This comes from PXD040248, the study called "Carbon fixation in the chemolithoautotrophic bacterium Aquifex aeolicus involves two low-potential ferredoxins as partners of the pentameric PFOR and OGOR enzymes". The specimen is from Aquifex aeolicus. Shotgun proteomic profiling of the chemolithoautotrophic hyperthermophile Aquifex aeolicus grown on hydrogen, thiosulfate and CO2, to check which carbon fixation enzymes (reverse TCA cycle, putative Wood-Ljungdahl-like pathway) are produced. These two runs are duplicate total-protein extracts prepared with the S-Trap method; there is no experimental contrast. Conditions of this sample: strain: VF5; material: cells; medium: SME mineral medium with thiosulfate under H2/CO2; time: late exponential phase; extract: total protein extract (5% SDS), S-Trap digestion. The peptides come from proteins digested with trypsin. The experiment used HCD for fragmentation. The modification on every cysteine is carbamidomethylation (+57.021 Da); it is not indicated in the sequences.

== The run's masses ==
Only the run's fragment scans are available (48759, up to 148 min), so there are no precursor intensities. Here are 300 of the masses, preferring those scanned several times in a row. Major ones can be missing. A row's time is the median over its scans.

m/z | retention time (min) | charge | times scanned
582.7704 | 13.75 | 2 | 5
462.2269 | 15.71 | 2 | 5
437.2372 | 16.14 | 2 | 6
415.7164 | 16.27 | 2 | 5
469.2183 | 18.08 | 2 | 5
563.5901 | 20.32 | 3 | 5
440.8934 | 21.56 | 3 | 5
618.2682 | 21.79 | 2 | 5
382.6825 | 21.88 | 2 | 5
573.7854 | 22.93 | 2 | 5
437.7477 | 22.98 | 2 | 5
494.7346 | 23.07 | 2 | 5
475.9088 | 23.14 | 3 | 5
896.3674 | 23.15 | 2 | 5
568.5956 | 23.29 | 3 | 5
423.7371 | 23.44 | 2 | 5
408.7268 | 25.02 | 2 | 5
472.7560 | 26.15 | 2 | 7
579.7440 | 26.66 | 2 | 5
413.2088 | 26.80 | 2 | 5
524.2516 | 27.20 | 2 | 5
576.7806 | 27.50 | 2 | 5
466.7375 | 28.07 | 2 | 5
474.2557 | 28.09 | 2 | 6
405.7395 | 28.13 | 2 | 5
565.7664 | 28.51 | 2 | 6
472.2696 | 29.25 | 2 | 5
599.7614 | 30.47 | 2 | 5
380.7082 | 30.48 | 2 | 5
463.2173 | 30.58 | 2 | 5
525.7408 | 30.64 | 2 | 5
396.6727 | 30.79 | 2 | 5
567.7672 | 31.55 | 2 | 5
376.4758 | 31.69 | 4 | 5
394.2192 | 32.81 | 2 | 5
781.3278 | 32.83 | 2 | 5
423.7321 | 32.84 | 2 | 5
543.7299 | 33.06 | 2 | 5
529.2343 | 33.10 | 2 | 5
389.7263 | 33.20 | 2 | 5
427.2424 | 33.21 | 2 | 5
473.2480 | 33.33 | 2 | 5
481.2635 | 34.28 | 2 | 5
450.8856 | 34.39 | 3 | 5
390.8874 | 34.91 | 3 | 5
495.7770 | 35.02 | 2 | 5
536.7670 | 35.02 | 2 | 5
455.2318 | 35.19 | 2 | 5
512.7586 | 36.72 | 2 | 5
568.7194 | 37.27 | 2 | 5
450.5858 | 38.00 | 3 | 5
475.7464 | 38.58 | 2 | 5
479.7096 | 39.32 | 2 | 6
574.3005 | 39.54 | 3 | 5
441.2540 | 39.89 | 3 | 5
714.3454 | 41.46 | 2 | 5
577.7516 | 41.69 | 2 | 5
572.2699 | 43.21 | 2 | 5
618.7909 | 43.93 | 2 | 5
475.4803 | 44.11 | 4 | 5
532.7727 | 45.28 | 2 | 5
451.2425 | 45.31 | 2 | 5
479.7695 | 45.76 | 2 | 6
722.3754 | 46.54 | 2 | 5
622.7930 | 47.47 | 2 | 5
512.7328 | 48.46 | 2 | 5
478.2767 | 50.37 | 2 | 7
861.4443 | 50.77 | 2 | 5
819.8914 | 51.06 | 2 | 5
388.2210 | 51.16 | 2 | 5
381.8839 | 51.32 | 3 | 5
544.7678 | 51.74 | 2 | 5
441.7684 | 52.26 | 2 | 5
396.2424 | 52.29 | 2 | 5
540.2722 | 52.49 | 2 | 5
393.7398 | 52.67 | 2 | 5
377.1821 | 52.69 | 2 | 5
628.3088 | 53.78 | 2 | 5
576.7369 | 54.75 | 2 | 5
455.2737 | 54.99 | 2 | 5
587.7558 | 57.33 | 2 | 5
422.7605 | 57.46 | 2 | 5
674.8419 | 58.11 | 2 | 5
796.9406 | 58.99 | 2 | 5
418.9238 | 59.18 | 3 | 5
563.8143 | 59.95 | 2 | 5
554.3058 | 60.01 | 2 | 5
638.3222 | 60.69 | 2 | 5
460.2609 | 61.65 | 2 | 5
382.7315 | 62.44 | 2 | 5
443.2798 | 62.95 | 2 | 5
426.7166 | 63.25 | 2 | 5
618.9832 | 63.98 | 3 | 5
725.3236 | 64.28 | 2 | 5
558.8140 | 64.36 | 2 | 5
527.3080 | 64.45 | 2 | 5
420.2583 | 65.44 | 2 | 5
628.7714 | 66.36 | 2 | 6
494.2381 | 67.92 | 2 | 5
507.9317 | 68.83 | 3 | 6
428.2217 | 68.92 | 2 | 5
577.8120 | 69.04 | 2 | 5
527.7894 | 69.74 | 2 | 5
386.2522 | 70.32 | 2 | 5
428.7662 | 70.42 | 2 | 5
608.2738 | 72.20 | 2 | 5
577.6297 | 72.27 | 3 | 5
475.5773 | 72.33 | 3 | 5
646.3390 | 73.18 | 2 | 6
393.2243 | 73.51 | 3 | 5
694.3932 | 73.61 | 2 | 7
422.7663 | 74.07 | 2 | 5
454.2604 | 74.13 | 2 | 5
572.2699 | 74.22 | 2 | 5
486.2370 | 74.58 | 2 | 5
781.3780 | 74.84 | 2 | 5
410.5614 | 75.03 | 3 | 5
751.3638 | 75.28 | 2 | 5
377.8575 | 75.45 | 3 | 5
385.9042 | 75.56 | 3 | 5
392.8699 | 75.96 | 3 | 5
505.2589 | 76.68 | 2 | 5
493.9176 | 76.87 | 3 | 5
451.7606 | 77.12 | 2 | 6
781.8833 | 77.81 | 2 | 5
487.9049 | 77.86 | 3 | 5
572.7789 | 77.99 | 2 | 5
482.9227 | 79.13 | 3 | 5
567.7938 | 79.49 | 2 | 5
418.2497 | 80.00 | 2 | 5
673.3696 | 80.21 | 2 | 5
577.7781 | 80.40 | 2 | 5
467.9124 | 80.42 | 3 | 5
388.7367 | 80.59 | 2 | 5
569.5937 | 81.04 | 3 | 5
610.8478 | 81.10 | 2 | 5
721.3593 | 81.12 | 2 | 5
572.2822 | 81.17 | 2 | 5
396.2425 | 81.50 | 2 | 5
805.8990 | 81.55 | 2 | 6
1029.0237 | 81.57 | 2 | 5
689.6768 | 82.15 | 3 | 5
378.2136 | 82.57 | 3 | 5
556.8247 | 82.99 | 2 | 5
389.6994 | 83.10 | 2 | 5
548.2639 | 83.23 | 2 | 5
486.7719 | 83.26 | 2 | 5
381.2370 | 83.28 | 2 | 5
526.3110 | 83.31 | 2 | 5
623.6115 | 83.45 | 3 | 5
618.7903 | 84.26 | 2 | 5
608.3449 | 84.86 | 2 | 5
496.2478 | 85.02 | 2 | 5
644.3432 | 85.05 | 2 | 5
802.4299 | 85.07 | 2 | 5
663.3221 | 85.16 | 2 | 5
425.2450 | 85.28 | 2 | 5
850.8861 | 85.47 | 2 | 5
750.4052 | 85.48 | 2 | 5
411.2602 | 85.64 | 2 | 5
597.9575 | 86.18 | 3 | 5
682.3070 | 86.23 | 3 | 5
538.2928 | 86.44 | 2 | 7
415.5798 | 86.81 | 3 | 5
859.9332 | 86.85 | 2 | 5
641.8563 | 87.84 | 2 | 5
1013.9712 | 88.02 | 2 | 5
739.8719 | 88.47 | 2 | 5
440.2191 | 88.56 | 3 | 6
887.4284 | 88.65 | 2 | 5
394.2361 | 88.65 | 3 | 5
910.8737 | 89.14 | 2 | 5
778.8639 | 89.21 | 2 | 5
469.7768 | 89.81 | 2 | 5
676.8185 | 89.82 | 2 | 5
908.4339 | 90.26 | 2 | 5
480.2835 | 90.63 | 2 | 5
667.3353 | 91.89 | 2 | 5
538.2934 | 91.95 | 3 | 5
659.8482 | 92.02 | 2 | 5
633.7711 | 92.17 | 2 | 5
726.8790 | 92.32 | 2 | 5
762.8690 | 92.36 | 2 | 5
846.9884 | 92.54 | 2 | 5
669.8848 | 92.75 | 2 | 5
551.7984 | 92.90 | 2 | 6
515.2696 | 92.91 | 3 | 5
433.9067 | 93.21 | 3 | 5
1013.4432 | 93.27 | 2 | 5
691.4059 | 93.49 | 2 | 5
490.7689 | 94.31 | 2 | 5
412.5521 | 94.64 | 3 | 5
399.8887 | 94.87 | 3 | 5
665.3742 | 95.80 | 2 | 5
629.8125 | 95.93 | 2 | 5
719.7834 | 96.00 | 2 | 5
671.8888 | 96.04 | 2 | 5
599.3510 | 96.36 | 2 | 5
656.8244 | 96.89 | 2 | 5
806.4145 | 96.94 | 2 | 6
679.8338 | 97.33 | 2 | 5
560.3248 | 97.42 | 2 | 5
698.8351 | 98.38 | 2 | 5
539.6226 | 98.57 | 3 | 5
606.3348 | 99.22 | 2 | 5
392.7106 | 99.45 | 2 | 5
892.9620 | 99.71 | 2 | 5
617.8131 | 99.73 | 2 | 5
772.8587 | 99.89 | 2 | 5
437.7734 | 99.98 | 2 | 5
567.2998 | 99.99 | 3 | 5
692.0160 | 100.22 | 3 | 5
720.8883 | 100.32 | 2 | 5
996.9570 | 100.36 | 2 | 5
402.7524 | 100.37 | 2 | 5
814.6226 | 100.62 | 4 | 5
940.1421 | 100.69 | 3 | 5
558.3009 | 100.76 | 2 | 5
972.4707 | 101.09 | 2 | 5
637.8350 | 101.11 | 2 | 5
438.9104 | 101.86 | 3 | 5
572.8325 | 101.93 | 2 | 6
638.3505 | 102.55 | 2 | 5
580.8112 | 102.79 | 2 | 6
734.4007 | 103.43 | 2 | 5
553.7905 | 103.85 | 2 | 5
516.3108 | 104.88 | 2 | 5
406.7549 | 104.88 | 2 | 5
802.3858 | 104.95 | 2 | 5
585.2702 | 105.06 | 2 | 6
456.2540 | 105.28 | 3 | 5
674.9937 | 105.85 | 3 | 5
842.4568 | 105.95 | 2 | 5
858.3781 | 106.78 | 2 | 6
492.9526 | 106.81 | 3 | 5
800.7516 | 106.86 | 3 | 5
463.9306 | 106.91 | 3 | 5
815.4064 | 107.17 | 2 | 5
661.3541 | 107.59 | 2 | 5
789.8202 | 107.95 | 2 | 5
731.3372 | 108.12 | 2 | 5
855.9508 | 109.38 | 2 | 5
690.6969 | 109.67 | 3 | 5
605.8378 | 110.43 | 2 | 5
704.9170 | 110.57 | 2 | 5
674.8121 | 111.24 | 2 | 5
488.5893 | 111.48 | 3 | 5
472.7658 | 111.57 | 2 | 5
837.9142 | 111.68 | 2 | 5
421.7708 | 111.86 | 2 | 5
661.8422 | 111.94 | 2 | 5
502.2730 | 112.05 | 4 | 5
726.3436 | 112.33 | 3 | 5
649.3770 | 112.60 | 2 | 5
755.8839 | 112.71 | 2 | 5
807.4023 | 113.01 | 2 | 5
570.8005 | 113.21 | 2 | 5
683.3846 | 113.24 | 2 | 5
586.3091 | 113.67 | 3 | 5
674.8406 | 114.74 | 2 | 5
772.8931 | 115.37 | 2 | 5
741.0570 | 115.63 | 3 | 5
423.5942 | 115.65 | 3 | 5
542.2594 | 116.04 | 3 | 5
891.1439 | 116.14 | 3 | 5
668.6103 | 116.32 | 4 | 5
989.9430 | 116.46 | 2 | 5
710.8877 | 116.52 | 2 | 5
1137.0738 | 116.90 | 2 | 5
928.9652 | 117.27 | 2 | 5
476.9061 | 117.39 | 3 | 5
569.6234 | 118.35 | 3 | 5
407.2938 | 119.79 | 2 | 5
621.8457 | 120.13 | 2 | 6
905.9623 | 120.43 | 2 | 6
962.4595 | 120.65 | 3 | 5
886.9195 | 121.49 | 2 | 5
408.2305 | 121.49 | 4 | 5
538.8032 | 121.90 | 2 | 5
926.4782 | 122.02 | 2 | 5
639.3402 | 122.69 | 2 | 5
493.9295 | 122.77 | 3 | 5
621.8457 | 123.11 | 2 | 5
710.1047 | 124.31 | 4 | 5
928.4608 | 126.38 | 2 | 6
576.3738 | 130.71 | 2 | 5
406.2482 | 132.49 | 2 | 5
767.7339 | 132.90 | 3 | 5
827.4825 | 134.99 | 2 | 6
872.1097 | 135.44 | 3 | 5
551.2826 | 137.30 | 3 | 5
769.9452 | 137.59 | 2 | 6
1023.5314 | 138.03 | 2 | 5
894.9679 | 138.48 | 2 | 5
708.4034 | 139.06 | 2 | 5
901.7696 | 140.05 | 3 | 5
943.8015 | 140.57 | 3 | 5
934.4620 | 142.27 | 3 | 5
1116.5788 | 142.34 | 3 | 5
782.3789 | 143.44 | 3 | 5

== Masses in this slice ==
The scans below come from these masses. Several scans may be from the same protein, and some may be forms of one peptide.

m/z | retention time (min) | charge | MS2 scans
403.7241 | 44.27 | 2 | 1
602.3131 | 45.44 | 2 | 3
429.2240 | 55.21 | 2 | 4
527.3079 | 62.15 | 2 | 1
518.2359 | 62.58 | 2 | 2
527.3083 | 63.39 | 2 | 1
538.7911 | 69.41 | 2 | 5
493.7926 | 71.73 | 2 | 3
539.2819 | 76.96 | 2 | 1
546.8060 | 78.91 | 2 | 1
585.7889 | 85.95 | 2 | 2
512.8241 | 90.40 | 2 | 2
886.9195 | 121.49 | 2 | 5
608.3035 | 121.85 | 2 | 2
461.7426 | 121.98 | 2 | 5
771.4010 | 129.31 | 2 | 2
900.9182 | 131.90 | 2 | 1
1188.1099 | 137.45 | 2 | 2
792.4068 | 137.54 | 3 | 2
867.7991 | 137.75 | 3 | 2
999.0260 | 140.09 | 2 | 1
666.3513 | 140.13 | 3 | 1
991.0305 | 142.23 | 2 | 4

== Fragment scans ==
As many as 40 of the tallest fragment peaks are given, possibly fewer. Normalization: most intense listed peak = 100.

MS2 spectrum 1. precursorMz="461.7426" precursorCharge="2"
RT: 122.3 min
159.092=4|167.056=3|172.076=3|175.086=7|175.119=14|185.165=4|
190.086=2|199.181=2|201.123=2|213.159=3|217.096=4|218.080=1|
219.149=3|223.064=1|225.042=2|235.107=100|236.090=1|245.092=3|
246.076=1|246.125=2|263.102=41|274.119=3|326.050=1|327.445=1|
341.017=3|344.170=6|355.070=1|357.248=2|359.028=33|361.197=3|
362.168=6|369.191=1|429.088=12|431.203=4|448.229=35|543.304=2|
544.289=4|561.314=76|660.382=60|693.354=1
Best match: DFVISWR (99%)
From: Bacteriocin (aq_1760, O67639)
Annotation:
175.119,y1
361.197,y2
448.229,y3
561.314,y4
660.382,y5
263.102,b2
362.168,b3
344.170,y2-NH3
431.203,y3-NH3
543.304,y4-H2O
544.289,y4-NH3
245.092,b2-H2O
235.107,a2
185.165,internal VI-CO
201.123,internal IS
213.159,internal VI
246.125,internal SW-CO
274.119,internal SW
159.092,imm. W

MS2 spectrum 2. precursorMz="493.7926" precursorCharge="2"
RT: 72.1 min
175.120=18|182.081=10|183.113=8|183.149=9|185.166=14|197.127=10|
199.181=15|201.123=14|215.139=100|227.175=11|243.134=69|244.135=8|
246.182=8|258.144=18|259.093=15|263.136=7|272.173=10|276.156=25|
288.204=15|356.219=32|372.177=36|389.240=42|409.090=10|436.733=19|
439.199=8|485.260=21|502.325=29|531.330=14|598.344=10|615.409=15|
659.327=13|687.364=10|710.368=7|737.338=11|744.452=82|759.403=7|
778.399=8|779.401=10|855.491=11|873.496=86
Best match: IEEIIIEK (99%)
From: Uncharacterized protein aq_1923 (aq_1923, O67752)
Annotation:
276.156,y2
389.240,y3
502.325,y4
615.409,y5
744.452,y6
873.496,y7
243.134,b2
372.177,b3
485.260,b4
598.344,b5
258.144,y2-H2O
855.491,y7-H2O
215.139,a2
199.181,internal II-CO
227.175,internal II
259.093,internal EE
356.219,internal EII

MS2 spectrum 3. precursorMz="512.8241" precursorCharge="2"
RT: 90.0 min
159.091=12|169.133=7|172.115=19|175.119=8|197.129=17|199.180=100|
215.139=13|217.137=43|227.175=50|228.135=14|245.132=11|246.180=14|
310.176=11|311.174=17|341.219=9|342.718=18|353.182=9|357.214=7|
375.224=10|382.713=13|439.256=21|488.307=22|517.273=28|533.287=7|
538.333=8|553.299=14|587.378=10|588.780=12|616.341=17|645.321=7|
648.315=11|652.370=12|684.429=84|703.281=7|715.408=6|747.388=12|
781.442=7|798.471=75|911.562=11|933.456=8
Best match: LLNPVIEVK (99%)
From: Uncharacterized protein aq_1923 (aq_1923, O67752)
Annotation:
246.180,y2
375.224,y3
488.307,y4
587.378,y5
684.429,y6
342.718,y6²⁺
798.471,y7
911.562,y8
227.175,b2
341.219,b3
357.214,y3-H2O
781.442,y7-NH3
199.180,a2
169.133,internal PV-CO
197.129,internal PV
228.135,internal LN
311.174,internal NPV
439.256,internal PVIE

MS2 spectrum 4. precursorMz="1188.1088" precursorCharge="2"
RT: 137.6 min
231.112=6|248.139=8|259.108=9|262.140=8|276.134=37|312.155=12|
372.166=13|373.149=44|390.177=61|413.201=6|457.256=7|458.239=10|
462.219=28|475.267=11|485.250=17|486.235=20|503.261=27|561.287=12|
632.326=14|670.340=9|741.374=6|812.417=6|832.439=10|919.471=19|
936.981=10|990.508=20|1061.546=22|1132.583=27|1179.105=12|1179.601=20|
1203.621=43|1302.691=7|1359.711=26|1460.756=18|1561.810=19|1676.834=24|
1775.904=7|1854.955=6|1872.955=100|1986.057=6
Best match: QFNLPVDTTGVAAAASSLAVAEDK (99%)
From: Bacteriocin (aq_1760, O67639)
Annotation:
262.140,y2
462.219,y4
561.287,y5
632.326,y6
832.439,y8
919.471,y9
990.508,y10
1061.546,y11
1132.583,y12
1203.621,y13
1302.691,y14
1359.711,y15
1460.756,y16
1561.810,y17
1676.834,y18
1775.904,y19
1872.955,y20
936.981,y20²⁺
276.134,b2
390.177,b3
503.261,b4
1854.955,y20-H2O
259.108,b2-NH3
372.166,b3-H2O
373.149,b3-NH3
485.250,b4-H2O
486.235,b4-NH3
248.139,a2
475.267,a4
1179.105,p-H2O²⁺
1179.601,p-NH3²⁺
312.155,internal PVD
413.201,internal PVDT

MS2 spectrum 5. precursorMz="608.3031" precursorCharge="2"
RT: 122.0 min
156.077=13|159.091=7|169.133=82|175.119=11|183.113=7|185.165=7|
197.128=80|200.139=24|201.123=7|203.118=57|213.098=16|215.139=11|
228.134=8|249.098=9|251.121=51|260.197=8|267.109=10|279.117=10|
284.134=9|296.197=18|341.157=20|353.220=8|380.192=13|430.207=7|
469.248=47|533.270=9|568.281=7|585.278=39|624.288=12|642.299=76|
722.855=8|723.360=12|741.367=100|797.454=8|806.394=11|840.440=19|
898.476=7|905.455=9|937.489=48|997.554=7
Best match: FMPVVGPFGAGH (99%)
From: Bacteriocin (aq_1760, O67639)
Annotation:
156.077,y1
213.098,y2
284.134,y3
341.157,y4
585.278,y6
642.299,y7
741.367,y8
840.440,y9
937.489,y10
469.248,y10²⁺
279.117,b2
251.121,a2
169.133,internal PV-CO
197.128,internal PV
296.197,internal PVV
353.220,internal PVVG
430.207,internal PFGAG

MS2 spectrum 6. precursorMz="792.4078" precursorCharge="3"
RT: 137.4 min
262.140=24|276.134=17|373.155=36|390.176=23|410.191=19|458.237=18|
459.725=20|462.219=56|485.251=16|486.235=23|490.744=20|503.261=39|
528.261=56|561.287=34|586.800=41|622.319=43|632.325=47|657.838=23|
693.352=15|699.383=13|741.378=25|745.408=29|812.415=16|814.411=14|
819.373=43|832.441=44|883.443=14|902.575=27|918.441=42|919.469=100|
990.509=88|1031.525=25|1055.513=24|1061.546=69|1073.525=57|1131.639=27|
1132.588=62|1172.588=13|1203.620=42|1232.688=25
The same neutral mass as scan 4, at another charge and at about the same time. Recurring here: that scan's y5, y6, y8, y9, y10, y11, y12 and y13.
Best match: QFNLPVDTTGVAAAASSLAVAEDK (99%)
From: Bacteriocin (aq_1760, O67639)
Annotation:
262.140,y2
462.219,y4
561.287,y5
632.325,y6
745.408,y7
832.441,y8
919.469,y9
990.509,y10
1061.546,y11
1132.588,y12
1203.620,y13
276.134,b2
390.176,b3
503.261,b4
699.383,b6
814.411,b7
1073.525,b10
1172.588,b11
485.251,b4-H2O
486.235,b4-NH3
1055.513,b10-H2O
Likely co-fragmented peptide: NHPEINNVLLTGGDPLILATFK, charge 3, m/z 792.77; its peaks: b7 819.373, y8 902.575, b8 918.441, b9 1031.525, y11 1131.639, y12 1232.688

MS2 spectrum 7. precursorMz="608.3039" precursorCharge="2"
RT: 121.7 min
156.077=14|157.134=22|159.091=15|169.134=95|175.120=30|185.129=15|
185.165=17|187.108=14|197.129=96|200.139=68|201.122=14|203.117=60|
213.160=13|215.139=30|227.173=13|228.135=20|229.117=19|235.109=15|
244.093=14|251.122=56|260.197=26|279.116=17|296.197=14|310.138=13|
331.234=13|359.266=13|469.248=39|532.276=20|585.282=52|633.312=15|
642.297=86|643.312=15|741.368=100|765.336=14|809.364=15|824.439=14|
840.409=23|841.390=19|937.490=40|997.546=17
Same precursor as scan 5 and at about the same time. The peaks in common include scan 5's b2, y1, y6, y7, y8, y10 and y10²⁺.
Best match: FMPVVGPFGAGH (85%)
From: Bacteriocin (aq_1760, O67639)
Annotation:
156.077,y1
585.282,y6
642.297,y7
741.368,y8
937.490,y10
469.248,y10²⁺
279.116,b2
251.122,a2
296.197,internal PVV

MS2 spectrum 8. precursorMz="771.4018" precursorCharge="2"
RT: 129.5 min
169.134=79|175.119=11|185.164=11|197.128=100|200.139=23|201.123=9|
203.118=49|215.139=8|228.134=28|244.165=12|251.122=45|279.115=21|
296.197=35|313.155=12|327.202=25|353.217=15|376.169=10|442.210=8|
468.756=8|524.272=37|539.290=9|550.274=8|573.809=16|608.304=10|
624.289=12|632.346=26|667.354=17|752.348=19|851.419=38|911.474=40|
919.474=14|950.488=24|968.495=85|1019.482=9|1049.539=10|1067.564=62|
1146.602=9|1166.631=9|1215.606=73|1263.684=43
Relative to scan 7, this peptide measures about 326.20 Da heavier. Recurring here: that scan's b2. Shifted by that mass, divided by the ion's charge: scan 7's y6 to 911.474 (y9 here), y7 to 968.495 (y10 here), y8 to 1067.564 (y11 here), y10 to 1263.684 (y13 here), y10²⁺ to 632.346 (y13²⁺ here).
Best match: FMPVVGPFGAGHQVV (99%)
From: Bacteriocin (aq_1760, O67639)
Annotation:
539.290,y5
667.354,y7
911.474,y9
968.495,y10
1067.564,y11
1166.631,y12
1263.684,y13
632.346,y13²⁺
279.115,b2
376.169,b3
327.202,y3-H2O
251.122,a2
296.197,internal PVV
353.217,internal PVVG

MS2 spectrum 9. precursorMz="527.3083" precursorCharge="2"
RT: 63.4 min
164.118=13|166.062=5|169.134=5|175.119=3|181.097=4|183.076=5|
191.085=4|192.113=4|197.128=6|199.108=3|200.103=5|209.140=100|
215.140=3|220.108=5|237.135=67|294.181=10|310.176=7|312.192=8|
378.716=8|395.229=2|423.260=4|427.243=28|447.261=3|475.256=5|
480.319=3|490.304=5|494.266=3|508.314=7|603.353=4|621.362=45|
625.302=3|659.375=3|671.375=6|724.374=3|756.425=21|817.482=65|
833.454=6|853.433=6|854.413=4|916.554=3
Best match: HVPVPTLYK (99%)
From: Bacteriocin (aq_1760, O67639)
Annotation:
310.176,y2
423.260,y3
621.362,y5
817.482,y7
916.554,y8
237.135,b2
603.353,y5-H2O
209.140,a2
169.134,internal VP-CO
181.097,internal PT-H2O
197.128,internal VP
199.108,internal PT
215.140,internal TL
294.181,internal PVP
312.192,internal PTL
395.229,internal PVPT
475.256,internal PTLY
508.314,internal PVPTL
671.375,internal PVPTLY

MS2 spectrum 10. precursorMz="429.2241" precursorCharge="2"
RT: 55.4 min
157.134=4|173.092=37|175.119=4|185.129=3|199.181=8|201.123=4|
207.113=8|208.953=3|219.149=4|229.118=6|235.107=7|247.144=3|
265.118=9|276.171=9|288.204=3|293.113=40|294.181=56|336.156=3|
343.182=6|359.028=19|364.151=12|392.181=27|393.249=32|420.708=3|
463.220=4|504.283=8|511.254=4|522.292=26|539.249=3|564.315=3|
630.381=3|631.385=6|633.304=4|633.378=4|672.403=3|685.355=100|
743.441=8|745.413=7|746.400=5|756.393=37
Best match: TAYEVFK (99%)
From: Bacteriocin (aq_1760, O67639)
Annotation:
294.181,y2
393.249,y3
522.292,y4
685.355,y5
343.182,y5²⁺
756.393,y6
173.092,b2
336.156,b3
276.171,y2-H2O
504.283,y4-H2O
420.708,p-NH3²⁺
201.123,internal EV-CO
207.113,internal AY-CO
219.149,internal VF-CO
229.118,internal EV
235.107,internal AY
247.144,internal VF
265.118,internal YE-CO
293.113,internal YE
364.151,internal AYE
392.181,internal YEV
463.220,internal AYEV
539.249,internal YEVF

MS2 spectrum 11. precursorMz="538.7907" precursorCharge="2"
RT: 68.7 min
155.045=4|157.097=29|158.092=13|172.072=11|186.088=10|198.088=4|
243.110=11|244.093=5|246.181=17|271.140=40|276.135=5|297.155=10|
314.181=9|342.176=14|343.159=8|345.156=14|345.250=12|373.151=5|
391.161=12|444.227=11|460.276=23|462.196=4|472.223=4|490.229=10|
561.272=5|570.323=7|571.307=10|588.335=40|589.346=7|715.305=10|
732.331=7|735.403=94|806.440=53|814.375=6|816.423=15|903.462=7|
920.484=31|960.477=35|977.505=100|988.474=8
Best match: VGNAFQDVVK (99%)
From: Bacteriocin (aq_1760, O67639)
Annotation:
246.181,y2
345.250,y3
460.276,y4
588.335,y5
735.403,y6
806.440,y7
920.484,y8
977.505,y9
157.097,b2
271.140,b3
342.176,b4
732.331,b7
570.323,y5-H2O
571.307,y5-NH3
903.462,y8-NH3
960.477,y9-NH3
472.223,b5-NH3
715.305,b7-NH3
814.375,b8-NH3
314.181,a4
158.092,internal NA-CO
172.072,internal GN
186.088,internal NA
243.110,internal GNA
244.093,internal QD
276.135,internal FQ
343.159,internal QDV
391.161,internal FQD
462.196,internal AFQD
490.229,internal FQDV

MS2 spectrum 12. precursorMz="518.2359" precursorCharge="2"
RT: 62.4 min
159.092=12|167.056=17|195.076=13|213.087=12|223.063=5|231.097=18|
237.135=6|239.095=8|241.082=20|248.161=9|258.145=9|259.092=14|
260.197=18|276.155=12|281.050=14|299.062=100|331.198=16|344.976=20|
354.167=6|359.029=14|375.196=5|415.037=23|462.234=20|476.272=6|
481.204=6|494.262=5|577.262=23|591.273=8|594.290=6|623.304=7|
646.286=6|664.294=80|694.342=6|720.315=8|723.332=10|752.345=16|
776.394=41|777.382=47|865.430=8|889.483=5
Best match: EELSDWEK (99%)
From: Bacteriocin (aq_1760, O67639)
Annotation:
276.155,y2
462.234,y3
577.262,y4
664.294,y5
777.382,y6
259.092,b2
258.145,y2-H2O
646.286,y5-H2O
241.082,b2-H2O
354.167,b3-H2O
231.097,a2
159.092,imm. W

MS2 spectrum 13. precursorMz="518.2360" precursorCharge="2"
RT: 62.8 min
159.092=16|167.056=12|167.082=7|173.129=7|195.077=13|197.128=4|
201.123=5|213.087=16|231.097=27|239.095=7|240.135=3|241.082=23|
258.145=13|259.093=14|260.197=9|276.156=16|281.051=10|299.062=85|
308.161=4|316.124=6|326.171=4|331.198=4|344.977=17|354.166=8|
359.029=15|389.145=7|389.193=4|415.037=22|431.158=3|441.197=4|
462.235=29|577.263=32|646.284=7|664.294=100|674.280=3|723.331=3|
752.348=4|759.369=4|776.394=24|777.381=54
Same precursor as scan 12 and at about the same time. Shared peaks include scan 12's b2, y2, y3, y4, y5 and y6.
Best match: EELSDWEK (99%)
From: Bacteriocin (aq_1760, O67639)
Annotation:
276.156,y2
462.235,y3
577.263,y4
664.294,y5
777.381,y6
389.193,y6²⁺
259.093,b2
258.145,y2-H2O
646.284,y5-H2O
759.369,y6-H2O
241.082,b2-H2O
354.166,b3-H2O
441.197,b4-H2O
231.097,a2
173.129,internal LS-CO
201.123,internal LS
389.145,internal SDW
431.158,internal DWE
159.092,imm. W

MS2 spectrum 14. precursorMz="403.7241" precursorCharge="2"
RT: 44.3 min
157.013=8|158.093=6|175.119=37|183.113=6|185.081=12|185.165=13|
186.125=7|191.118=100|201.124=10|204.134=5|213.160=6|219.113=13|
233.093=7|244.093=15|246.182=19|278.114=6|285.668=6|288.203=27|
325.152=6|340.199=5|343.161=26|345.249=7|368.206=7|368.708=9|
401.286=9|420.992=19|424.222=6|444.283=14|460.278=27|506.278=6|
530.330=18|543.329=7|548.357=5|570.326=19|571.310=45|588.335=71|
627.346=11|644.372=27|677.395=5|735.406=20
Against scan 11, the neutral mass is about 270.13 Da lighter. Recurring here: scan 11's y2, y3, y4, y5 and y6.
Best match: AFQDVVK (99%)
From: Bacteriocin (aq_1760, O67639)
Annotation:
246.182,y2
345.249,y3
460.278,y4
588.335,y5
735.406,y6
368.206,y6²⁺
219.113,b2
570.326,y5-H2O
571.310,y5-NH3
285.668,y5-H2O²⁺
191.118,a2
244.093,internal QD
343.161,internal QDV

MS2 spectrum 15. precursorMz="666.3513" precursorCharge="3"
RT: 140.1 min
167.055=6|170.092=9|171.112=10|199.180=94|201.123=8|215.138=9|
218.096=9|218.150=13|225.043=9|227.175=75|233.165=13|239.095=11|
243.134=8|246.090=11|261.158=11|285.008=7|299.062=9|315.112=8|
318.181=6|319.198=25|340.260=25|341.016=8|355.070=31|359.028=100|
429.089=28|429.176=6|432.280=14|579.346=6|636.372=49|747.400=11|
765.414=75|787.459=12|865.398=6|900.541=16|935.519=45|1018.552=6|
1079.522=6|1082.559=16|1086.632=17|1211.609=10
Best match: LILFGNQEM[+15.9949]GIEGFLTAK (99%)
From: Bacteriocin (aq_1760, O67639)
Annotation:
218.150,y2
319.198,y3
432.280,y4
579.346,y5
636.372,y6
765.414,y7
935.519,y9
1082.559,y10
1211.609,y11
227.175,b2
340.260,b3
201.123,y2-NH3
747.400,y7-H2O
1018.552,y10-CH4SO
199.180,a2
171.112,internal GI
215.138,internal LT
233.165,internal LF-CO
243.134,internal IE
261.158,internal LF
318.181,internal LFG
429.176,internal GNQE

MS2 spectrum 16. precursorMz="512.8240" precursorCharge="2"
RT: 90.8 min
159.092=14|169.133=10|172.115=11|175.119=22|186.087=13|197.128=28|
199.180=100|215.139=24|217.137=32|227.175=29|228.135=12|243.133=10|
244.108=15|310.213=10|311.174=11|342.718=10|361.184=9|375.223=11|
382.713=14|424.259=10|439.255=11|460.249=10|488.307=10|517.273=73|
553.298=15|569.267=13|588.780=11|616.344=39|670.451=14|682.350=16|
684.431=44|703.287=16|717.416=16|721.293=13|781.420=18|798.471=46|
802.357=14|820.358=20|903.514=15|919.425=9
The same precursor as scan 3. Shared peaks include scan 3's b2, y3, y4, y6, y6²⁺ and y7.
Best match: LLNPVIEVK (99%)
From: Uncharacterized protein aq_1923 (aq_1923, O67752)
Annotation:
375.223,y3
488.307,y4
684.431,y6
342.718,y6²⁺
798.471,y7
227.175,b2
199.180,a2
310.213,internal PVI
311.174,internal NPV
439.255,internal PVIE
Likely co-fragmented peptide: FHEGYSVVVGVGER, charge 3, m/z 512.26; its peaks: y1 175.119, y3 361.184, y4 460.249, y5 517.273, y6 616.344, b6 721.293, b7 820.358, b8 919.425

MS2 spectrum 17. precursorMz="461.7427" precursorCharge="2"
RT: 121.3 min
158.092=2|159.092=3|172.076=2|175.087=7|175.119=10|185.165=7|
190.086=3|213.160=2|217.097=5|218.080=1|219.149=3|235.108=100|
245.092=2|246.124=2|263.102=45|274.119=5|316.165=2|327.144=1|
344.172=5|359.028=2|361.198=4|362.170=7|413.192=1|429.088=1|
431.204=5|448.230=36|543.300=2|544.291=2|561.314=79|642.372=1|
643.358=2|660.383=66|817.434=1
The same precursor as scan 1. Recurring here: that scan's b2, b3, y1, y2, y3, y4 and y5.
Best match: DFVISWR (99%)
From: Bacteriocin (aq_1760, O67639)
Annotation:
175.119,y1
361.198,y2
448.230,y3
561.314,y4
660.383,y5
263.102,b2
362.170,b3
158.092,y1-NH3
344.172,y2-NH3
431.204,y3-NH3
543.300,y4-H2O
544.291,y4-NH3
642.372,y5-H2O
643.358,y5-NH3
245.092,b2-H2O
235.108,a2
185.165,internal VI-CO
213.160,internal VI
246.124,internal SW-CO
274.119,internal SW
159.092,imm. W

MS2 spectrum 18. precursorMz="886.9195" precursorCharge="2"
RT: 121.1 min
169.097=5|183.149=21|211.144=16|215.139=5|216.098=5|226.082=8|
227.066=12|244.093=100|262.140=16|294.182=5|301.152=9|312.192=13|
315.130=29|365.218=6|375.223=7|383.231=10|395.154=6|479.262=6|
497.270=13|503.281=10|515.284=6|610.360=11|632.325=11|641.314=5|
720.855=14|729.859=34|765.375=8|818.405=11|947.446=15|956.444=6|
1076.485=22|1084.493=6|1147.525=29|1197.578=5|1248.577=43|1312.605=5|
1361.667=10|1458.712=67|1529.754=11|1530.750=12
Best match: DQAPLTAEEWEQIDK (99%)
From: Bacteriocin (aq_1760, O67639)
Annotation:
262.140,y2
375.223,y3
503.281,y4
632.325,y5
818.405,y6
947.446,y7
1076.485,y8
1147.525,y9
1248.577,y10
1361.667,y11
1458.712,y12
729.859,y12²⁺
1529.754,y13
765.375,y13²⁺
244.093,b2
315.130,b3
720.855,y12-H2O²⁺
226.082,b2-H2O
227.066,b2-NH3
395.154,b4-NH3
216.098,a2
169.097,internal AP
183.149,internal PL-CO
211.144,internal PL
215.139,internal LT
294.182,internal PLT-H2O
312.192,internal PLT
383.231,internal APLT
641.314,internal PLTAEE
1530.750,y13 isotope

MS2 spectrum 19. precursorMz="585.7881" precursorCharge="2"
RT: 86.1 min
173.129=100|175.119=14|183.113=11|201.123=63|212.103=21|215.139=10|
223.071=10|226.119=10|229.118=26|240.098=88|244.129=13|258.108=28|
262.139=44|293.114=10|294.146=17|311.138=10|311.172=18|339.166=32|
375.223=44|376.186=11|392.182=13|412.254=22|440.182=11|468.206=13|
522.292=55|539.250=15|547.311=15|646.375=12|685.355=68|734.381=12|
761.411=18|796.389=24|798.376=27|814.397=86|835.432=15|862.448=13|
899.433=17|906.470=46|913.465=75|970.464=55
Best match: EQVEYFLDK (99%)
From: Uncharacterized protein aq_1923 (aq_1923, O67752)
Annotation:
262.139,y2
375.223,y3
522.292,y4
685.355,y5
814.397,y6
913.465,y7
258.108,b2
244.129,y2-H2O
796.389,y6-H2O
240.098,b2-H2O
339.166,b3-H2O
468.206,b4-H2O
201.123,internal VE-CO
229.118,internal VE
293.114,internal EY
311.138,internal YF
376.186,internal FLD
392.182,internal VEY
440.182,internal EYF
539.250,internal VEYF

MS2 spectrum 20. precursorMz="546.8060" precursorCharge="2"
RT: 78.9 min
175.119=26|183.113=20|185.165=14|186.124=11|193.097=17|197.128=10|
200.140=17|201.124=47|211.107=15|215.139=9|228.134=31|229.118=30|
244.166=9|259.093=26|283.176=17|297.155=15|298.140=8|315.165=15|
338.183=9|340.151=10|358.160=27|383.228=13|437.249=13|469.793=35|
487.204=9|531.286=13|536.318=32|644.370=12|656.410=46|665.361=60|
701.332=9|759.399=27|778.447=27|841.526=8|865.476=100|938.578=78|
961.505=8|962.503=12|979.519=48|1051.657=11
Best match: INSLEVVYR (99%)
From: Uncharacterized protein aq_1923 (aq_1923, O67752)
Annotation:
175.119,y1
338.183,y2
437.249,y3
536.318,y4
665.361,y5
778.447,y6
865.476,y7
979.519,y8
228.134,b2
315.165,b3
961.505,y8-H2O
211.107,b2-NH3
297.155,b3-H2O
298.140,b3-NH3
200.140,a2
183.113,internal SL-H2O
201.124,internal SL
Likely co-fragmented peptide: VEEEVIPGKPVLTAR, charge 3, m/z 546.31; its peaks: b2 229.118, b3 358.160, b4 487.204, y6 656.410, y8 841.526, y9 938.578, y10 1051.657

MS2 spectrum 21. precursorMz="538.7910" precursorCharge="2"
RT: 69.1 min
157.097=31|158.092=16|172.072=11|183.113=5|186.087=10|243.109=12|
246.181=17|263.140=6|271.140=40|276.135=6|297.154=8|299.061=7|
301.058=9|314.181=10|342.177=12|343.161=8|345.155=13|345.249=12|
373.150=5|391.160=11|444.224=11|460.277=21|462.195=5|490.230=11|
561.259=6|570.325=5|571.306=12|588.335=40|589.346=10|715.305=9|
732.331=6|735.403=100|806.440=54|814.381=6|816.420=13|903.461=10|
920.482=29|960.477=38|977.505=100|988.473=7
Same precursor as scan 11 and at about the same time. Recurring here: that scan's y2, y3, y4, y5, y6, y7, y8 and y9.
Best match: VGNAFQDVVK (99%)
From: Bacteriocin (aq_1760, O67639)
Annotation:
246.181,y2
345.249,y3
460.277,y4
588.335,y5
735.403,y6
806.440,y7
920.482,y8
977.505,y9
157.097,b2
271.140,b3
342.177,b4
732.331,b7
570.325,y5-H2O
571.306,y5-NH3
903.461,y8-NH3
960.477,y9-NH3
715.305,b7-NH3
314.181,a4
158.092,internal NA-CO
172.072,internal GN
186.087,internal NA
243.109,internal GNA
276.135,internal FQ
343.161,internal QDV
391.160,internal FQD
462.195,internal AFQD
490.230,internal FQDV

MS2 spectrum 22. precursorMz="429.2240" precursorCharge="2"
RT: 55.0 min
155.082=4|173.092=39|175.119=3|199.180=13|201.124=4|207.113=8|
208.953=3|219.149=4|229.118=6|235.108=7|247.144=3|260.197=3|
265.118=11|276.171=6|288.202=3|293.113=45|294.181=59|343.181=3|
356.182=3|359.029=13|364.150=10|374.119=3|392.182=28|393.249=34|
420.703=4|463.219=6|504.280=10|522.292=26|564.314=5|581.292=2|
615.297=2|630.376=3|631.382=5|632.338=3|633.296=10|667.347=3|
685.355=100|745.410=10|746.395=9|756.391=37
The same precursor as scan 10 and at about the same time. The peaks in common include scan 10's b2, y2, y3, y4, y5, y5²⁺ and y6.
Best match: TAYEVFK (99%)
From: Bacteriocin (aq_1760, O67639)
Annotation:
294.181,y2
393.249,y3
522.292,y4
685.355,y5
343.181,y5²⁺
756.391,y6
173.092,b2
276.171,y2-H2O
504.280,y4-H2O
667.347,y5-H2O
155.082,b2-H2O
201.124,internal EV-CO
207.113,internal AY-CO
219.149,internal VF-CO
229.118,internal EV
235.108,internal AY
247.144,internal VF
265.118,internal YE-CO
293.113,internal YE
364.150,internal AYE
392.182,internal YEV
463.219,internal AYEV

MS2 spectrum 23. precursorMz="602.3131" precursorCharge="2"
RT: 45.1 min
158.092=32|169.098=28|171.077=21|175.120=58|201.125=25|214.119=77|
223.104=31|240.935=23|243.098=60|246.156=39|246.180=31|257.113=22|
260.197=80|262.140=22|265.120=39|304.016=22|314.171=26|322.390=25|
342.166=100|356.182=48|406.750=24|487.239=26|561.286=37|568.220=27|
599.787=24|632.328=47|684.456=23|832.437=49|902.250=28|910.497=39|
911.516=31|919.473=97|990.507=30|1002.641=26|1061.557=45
Relative to scan 6, the neutral mass is about 1171.59 Da lighter. The peaks in common include scan 6's y2, y5, y6, y8, y9, y10 and y11.
Best match: AAAASSLAVAEDK (99%)
From: Bacteriocin (aq_1760, O67639)
Annotation:
262.140,y2
561.286,y5
632.328,y6
832.437,y8
919.473,y9
990.507,y10
1061.557,y11
214.119,b3
487.239,y10-NH3²⁺

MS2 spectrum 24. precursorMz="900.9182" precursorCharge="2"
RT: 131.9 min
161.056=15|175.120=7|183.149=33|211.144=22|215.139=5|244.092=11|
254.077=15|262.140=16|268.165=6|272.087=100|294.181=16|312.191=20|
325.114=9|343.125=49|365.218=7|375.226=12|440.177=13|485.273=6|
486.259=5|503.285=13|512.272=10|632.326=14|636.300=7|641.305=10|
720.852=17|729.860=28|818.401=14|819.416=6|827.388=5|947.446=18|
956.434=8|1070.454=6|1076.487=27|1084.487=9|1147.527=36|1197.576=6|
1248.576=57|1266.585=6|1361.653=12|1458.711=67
Compared with scan 18, the neutral mass is about 28.00 Da heavier. Recurring here: scan 18's y6, y7, y8, y9, y10, y11, y12 and y12²⁺. Moved by the same mass: scan 18's b2 to 272.087, b3 to 343.125.
Best match: [+27.9949]-DQAPLTAEEWEQIDK (85%)
From: Bacteriocin (aq_1760, O67639)
Annotation:
262.140,y2
375.226,y3
503.285,y4
632.326,y5
818.401,y6
947.446,y7
1076.487,y8
1147.527,y9
1248.576,y10
1361.653,y11
1458.711,y12
729.860,y12²⁺
272.087,b2
343.125,b3
440.177,b4
485.273,y4-H2O
486.259,y4-NH3
720.852,y12-H2O²⁺
254.077,b2-H2O
325.114,b3-H2O
636.300,b6-H2O
244.092,a2
183.149,internal PL-CO
211.144,internal PL
215.139,internal LT
294.181,internal PLT-H2O
312.191,internal PLT
512.272,internal PLTAE

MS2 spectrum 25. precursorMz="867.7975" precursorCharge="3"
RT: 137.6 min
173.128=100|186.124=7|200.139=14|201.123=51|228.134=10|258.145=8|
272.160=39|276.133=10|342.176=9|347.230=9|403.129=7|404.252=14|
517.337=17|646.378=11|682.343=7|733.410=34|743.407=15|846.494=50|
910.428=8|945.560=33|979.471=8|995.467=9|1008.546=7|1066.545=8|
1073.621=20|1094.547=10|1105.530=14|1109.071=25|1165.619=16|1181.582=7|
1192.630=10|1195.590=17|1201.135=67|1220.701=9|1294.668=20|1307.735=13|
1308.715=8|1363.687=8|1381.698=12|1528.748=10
Best match: TVALSDRPPEEVSFQVLSELGSIK (99%)
From: Uncharacterized protein aq_1923 (aq_1923, O67752)
Annotation:
347.230,y3
404.252,y4
517.337,y5
646.378,y6
733.410,y7
846.494,y8
945.560,y9
1073.621,y10
1220.701,y11
1307.735,y12
1109.071,y20²⁺
1165.619,y21²⁺
1201.135,y22²⁺
201.123,b2
272.160,b3
743.407,b7
1066.545,b10
1195.590,b11
1294.668,b12
1381.698,b13
1528.748,b14
1192.630,y22-NH3²⁺
1363.687,b13-H2O
682.343,b13-H2O²⁺
173.128,a2
200.139,internal QV-CO
228.134,internal QV
258.145,internal LGS
276.133,internal FQ

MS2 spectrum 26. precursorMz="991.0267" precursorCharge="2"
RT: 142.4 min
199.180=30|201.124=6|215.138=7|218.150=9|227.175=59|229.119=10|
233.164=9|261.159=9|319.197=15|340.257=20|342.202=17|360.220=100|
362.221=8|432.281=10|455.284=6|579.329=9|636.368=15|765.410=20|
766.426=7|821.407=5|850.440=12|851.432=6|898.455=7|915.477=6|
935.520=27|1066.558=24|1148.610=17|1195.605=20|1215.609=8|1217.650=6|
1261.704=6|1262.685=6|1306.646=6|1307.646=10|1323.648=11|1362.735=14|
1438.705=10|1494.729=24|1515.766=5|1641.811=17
Relative to scan 15, this peptide measures about 15.99 Da lighter. Shared peaks include scan 15's b2, b3, y2, y3, y4, y6, y7 and y9. Shifted by that mass: that scan's y10 to 1066.558, y11 to 1195.605.
Best match: LILFGNQEMGIEGFLTAK (99%)
From: Bacteriocin (aq_1760, O67639)
Annotation:
218.150,y2
319.197,y3
432.281,y4
636.368,y6
765.410,y7
935.520,y9
1066.558,y10
1195.605,y11
1323.648,y12
1494.729,y14
1641.811,y15
821.407,y15²⁺
227.175,b2
340.257,b3
915.477,b8
201.124,y2-NH3
1306.646,y12-NH3
898.455,b8-NH3
199.180,a2
215.138,internal LT
233.164,internal LF-CO
261.159,internal LF

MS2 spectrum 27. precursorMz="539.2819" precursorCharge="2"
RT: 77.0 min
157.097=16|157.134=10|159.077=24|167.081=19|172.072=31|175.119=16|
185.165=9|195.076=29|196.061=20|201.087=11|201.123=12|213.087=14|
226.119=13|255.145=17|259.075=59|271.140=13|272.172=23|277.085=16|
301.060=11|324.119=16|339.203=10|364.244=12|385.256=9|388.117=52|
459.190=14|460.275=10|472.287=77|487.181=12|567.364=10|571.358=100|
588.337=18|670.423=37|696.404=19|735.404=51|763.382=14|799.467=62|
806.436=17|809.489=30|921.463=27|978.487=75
Compared with scan 21, this peptide measures about 0.98 Da heavier. Shared peaks include scan 21's b2, y4, y5, y6 and y7. Shifted by that mass: that scan's y8 to 921.463, y9 to 978.487.
Best match: VGN[+0.9840]AFQDVVK (99%)
From: Bacteriocin (aq_1760, O67639)
Annotation:
460.275,y4
588.337,y5
735.404,y6
806.436,y7
921.463,y8
978.487,y9
157.097,b2

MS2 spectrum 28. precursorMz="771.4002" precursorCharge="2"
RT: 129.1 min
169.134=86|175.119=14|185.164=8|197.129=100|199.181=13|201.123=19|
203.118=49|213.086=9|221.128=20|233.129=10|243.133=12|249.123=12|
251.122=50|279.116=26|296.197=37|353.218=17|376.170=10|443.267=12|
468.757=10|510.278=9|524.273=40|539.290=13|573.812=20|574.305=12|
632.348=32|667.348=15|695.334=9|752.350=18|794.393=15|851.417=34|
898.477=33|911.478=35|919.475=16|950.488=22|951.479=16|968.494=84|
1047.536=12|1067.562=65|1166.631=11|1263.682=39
Same precursor as scan 8 and at about the same time. Recurring here: scan 8's y5, y7, y9, y10, y11, y12, y13 and y13²⁺.
Best match: FMPVVGPFGAGHQVV (99%)
From: Bacteriocin (aq_1760, O67639)
Annotation:
539.290,y5
667.348,y7
911.478,y9
968.494,y10
1067.562,y11
1166.631,y12
1263.682,y13
632.348,y13²⁺
279.116,b2
376.170,b3
574.305,b5
951.479,y10-NH3
251.122,a2
296.197,internal PVV
353.218,internal PVVG

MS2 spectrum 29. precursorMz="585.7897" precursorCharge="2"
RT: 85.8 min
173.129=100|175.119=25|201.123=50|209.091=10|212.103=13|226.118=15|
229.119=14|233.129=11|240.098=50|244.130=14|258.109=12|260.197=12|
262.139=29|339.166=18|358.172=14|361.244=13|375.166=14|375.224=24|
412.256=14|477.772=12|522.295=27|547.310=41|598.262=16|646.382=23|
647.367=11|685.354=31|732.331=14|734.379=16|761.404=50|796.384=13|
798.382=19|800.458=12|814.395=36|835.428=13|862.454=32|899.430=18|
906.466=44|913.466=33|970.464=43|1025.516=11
Same precursor as scan 19 and at about the same time. The peaks in common include scan 19's b2, y2, y3, y4, y5, y6 and y7.
Best match: EQVEYFLDK (99%)
From: Uncharacterized protein aq_1923 (aq_1923, O67752)
Annotation:
262.139,y2
375.224,y3
522.295,y4
685.354,y5
814.395,y6
913.466,y7
258.109,b2
244.130,y2-H2O
796.384,y6-H2O
240.098,b2-H2O
339.166,b3-H2O
Likely co-fragmented peptide: DKNPYNYTDVGETLK, charge 3, m/z 586.28; its peaks: y2 260.197, b3 358.172, y3 361.244, y5 547.310, b6 732.331, y7 761.404, y8 862.454, y9 1025.516

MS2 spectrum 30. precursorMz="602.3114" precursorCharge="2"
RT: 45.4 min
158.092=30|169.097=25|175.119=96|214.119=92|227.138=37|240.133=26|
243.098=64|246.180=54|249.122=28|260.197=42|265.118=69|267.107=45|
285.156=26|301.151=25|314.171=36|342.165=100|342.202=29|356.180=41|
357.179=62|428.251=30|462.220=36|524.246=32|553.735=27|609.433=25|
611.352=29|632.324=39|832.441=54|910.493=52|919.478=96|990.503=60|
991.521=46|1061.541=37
Same precursor as scan 23 and at about the same time. Recurring here: scan 23's b3, y6, y8, y9, y10 and y11.
Best match: AAAASSLAVAEDK (99%)
From: Bacteriocin (aq_1760, O67639)
Annotation:
462.220,y4
632.324,y6
832.441,y8
919.478,y9
990.503,y10
1061.541,y11
214.119,b3
285.156,b4
301.151,internal AAAS

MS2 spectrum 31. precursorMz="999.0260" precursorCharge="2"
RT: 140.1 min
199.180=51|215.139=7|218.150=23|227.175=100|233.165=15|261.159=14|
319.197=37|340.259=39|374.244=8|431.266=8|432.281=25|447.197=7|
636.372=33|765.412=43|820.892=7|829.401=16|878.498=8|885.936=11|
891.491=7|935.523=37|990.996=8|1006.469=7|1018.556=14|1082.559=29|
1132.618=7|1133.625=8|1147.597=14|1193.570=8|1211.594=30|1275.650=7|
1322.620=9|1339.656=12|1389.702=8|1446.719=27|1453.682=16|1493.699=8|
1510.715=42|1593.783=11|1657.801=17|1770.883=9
The same neutral mass as scan 15, in a different charge state and at about the same time. Recurring here: that scan's y2, y3, y4, y6, y7, y9, y10 and y11.
Best match: LILFGNQEM[+15.9949]GIEGFLTAK (99%)
From: Bacteriocin (aq_1760, O67639)
Annotation:
218.150,y2
319.197,y3
432.281,y4
636.372,y6
765.412,y7
878.498,y8
935.523,y9
1082.559,y10
1211.594,y11
1339.656,y12
1453.682,y13
1510.715,y14
1657.801,y15
829.401,y15²⁺
1770.883,y16
885.936,y16²⁺
227.175,b2
340.259,b3
1018.556,y10-CH4SO
1147.597,y11-CH4SO
1193.570,y11-H2O
1275.650,y12-CH4SO
1322.620,y12-NH3
1389.702,y13-CH4SO
1446.719,y14-CH4SO
1493.699,y14-NH3
1593.783,y15-CH4SO
820.892,y15-NH3²⁺
199.180,a2
215.139,internal LT
233.165,internal LF-CO
261.159,internal LF
374.244,internal ILF
431.266,internal ILFG
447.197,internal FGNQ

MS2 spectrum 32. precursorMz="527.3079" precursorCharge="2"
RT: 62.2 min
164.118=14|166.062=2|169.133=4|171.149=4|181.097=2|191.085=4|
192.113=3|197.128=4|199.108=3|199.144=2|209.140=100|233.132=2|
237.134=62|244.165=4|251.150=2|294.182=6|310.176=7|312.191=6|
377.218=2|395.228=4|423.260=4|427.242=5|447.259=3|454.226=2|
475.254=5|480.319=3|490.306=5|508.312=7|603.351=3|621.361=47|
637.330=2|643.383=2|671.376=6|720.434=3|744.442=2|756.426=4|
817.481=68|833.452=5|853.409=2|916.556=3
Same precursor as scan 9. The peaks in common include scan 9's b2, y2, y3, y5, y7 and y8.
Best match: HVPVPTLYK (99%)
From: Bacteriocin (aq_1760, O67639)
Annotation:
310.176,y2
423.260,y3
621.361,y5
720.434,y6
817.481,y7
916.556,y8
237.134,b2
744.442,b7
603.351,y5-H2O
209.140,a2
169.133,internal VP-CO
181.097,internal PT-H2O
197.128,internal VP
199.108,internal PT
294.182,internal PVP
312.191,internal PTL
395.228,internal PVPT
475.254,internal PTLY
508.312,internal PVPTL
671.376,internal PVPTLY

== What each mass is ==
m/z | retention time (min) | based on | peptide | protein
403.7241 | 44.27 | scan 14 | AFQDVVK | Bacteriocin (O67639)
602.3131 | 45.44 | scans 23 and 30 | AAAASSLAVAEDK | Bacteriocin (O67639)
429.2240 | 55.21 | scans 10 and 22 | TAYEVFK | Bacteriocin (O67639)
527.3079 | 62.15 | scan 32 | HVPVPTLYK | Bacteriocin (O67639)
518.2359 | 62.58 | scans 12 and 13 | EELSDWEK | Bacteriocin (O67639)
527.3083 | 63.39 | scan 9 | HVPVPTLYK | Bacteriocin (O67639)
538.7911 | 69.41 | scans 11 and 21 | VGNAFQDVVK | Bacteriocin (O67639)
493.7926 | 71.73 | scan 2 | IEEIIIEK | aq_1923
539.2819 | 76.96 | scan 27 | VGN[+0.9840]AFQDVVK | Bacteriocin (O67639)
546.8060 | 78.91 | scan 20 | INSLEVVYR | aq_1923
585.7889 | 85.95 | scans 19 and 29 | EQVEYFLDK | aq_1923
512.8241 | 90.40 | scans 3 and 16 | LLNPVIEVK | aq_1923
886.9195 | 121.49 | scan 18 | DQAPLTAEEWEQIDK | Bacteriocin (O67639)
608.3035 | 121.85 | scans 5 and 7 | FMPVVGPFGAGH | Bacteriocin (O67639)
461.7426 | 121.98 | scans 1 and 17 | DFVISWR | Bacteriocin (O67639)
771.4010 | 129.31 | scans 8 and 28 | FMPVVGPFGAGHQVV | Bacteriocin (O67639)
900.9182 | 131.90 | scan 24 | [+27.9949]-DQAPLTAEEWEQIDK | Bacteriocin (O67639)
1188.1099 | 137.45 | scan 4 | QFNLPVDTTGVAAAASSLAVAEDK | Bacteriocin (O67639)
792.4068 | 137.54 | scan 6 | QFNLPVDTTGVAAAASSLAVAEDK | Bacteriocin (O67639)
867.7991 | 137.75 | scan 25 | TVALSDRPPEEVSFQVLSELGSIK | aq_1923
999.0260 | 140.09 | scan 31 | LILFGNQEM[+15.9949]GIEGFLTAK | Bacteriocin (O67639)
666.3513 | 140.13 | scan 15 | LILFGNQEM[+15.9949]GIEGFLTAK | Bacteriocin (O67639)
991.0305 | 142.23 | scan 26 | LILFGNQEMGIEGFLTAK | Bacteriocin (O67639)

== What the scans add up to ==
- Scans 1, 4, 5, 6, 7, 8, 9, 10, 11, 12, 13, 14, 15, 17, 18, 21, 22, 23, 24, 26, 27, 28, 30, 31 and 32: 12 peptides of Bacteriocin (aq_1760, O67639). These scans cover residues 7-28, 36-50, 84-99, 106-147 and 152-169 of its 281 residues.
- Scans 2, 3, 16, 19, 20, 25 and 29: 5 peptides of Uncharacterized protein aq_1923 (aq_1923, O67752). These scans cover residues 31-39, 78-85, 165-197 and 288-296 of its 296 residues.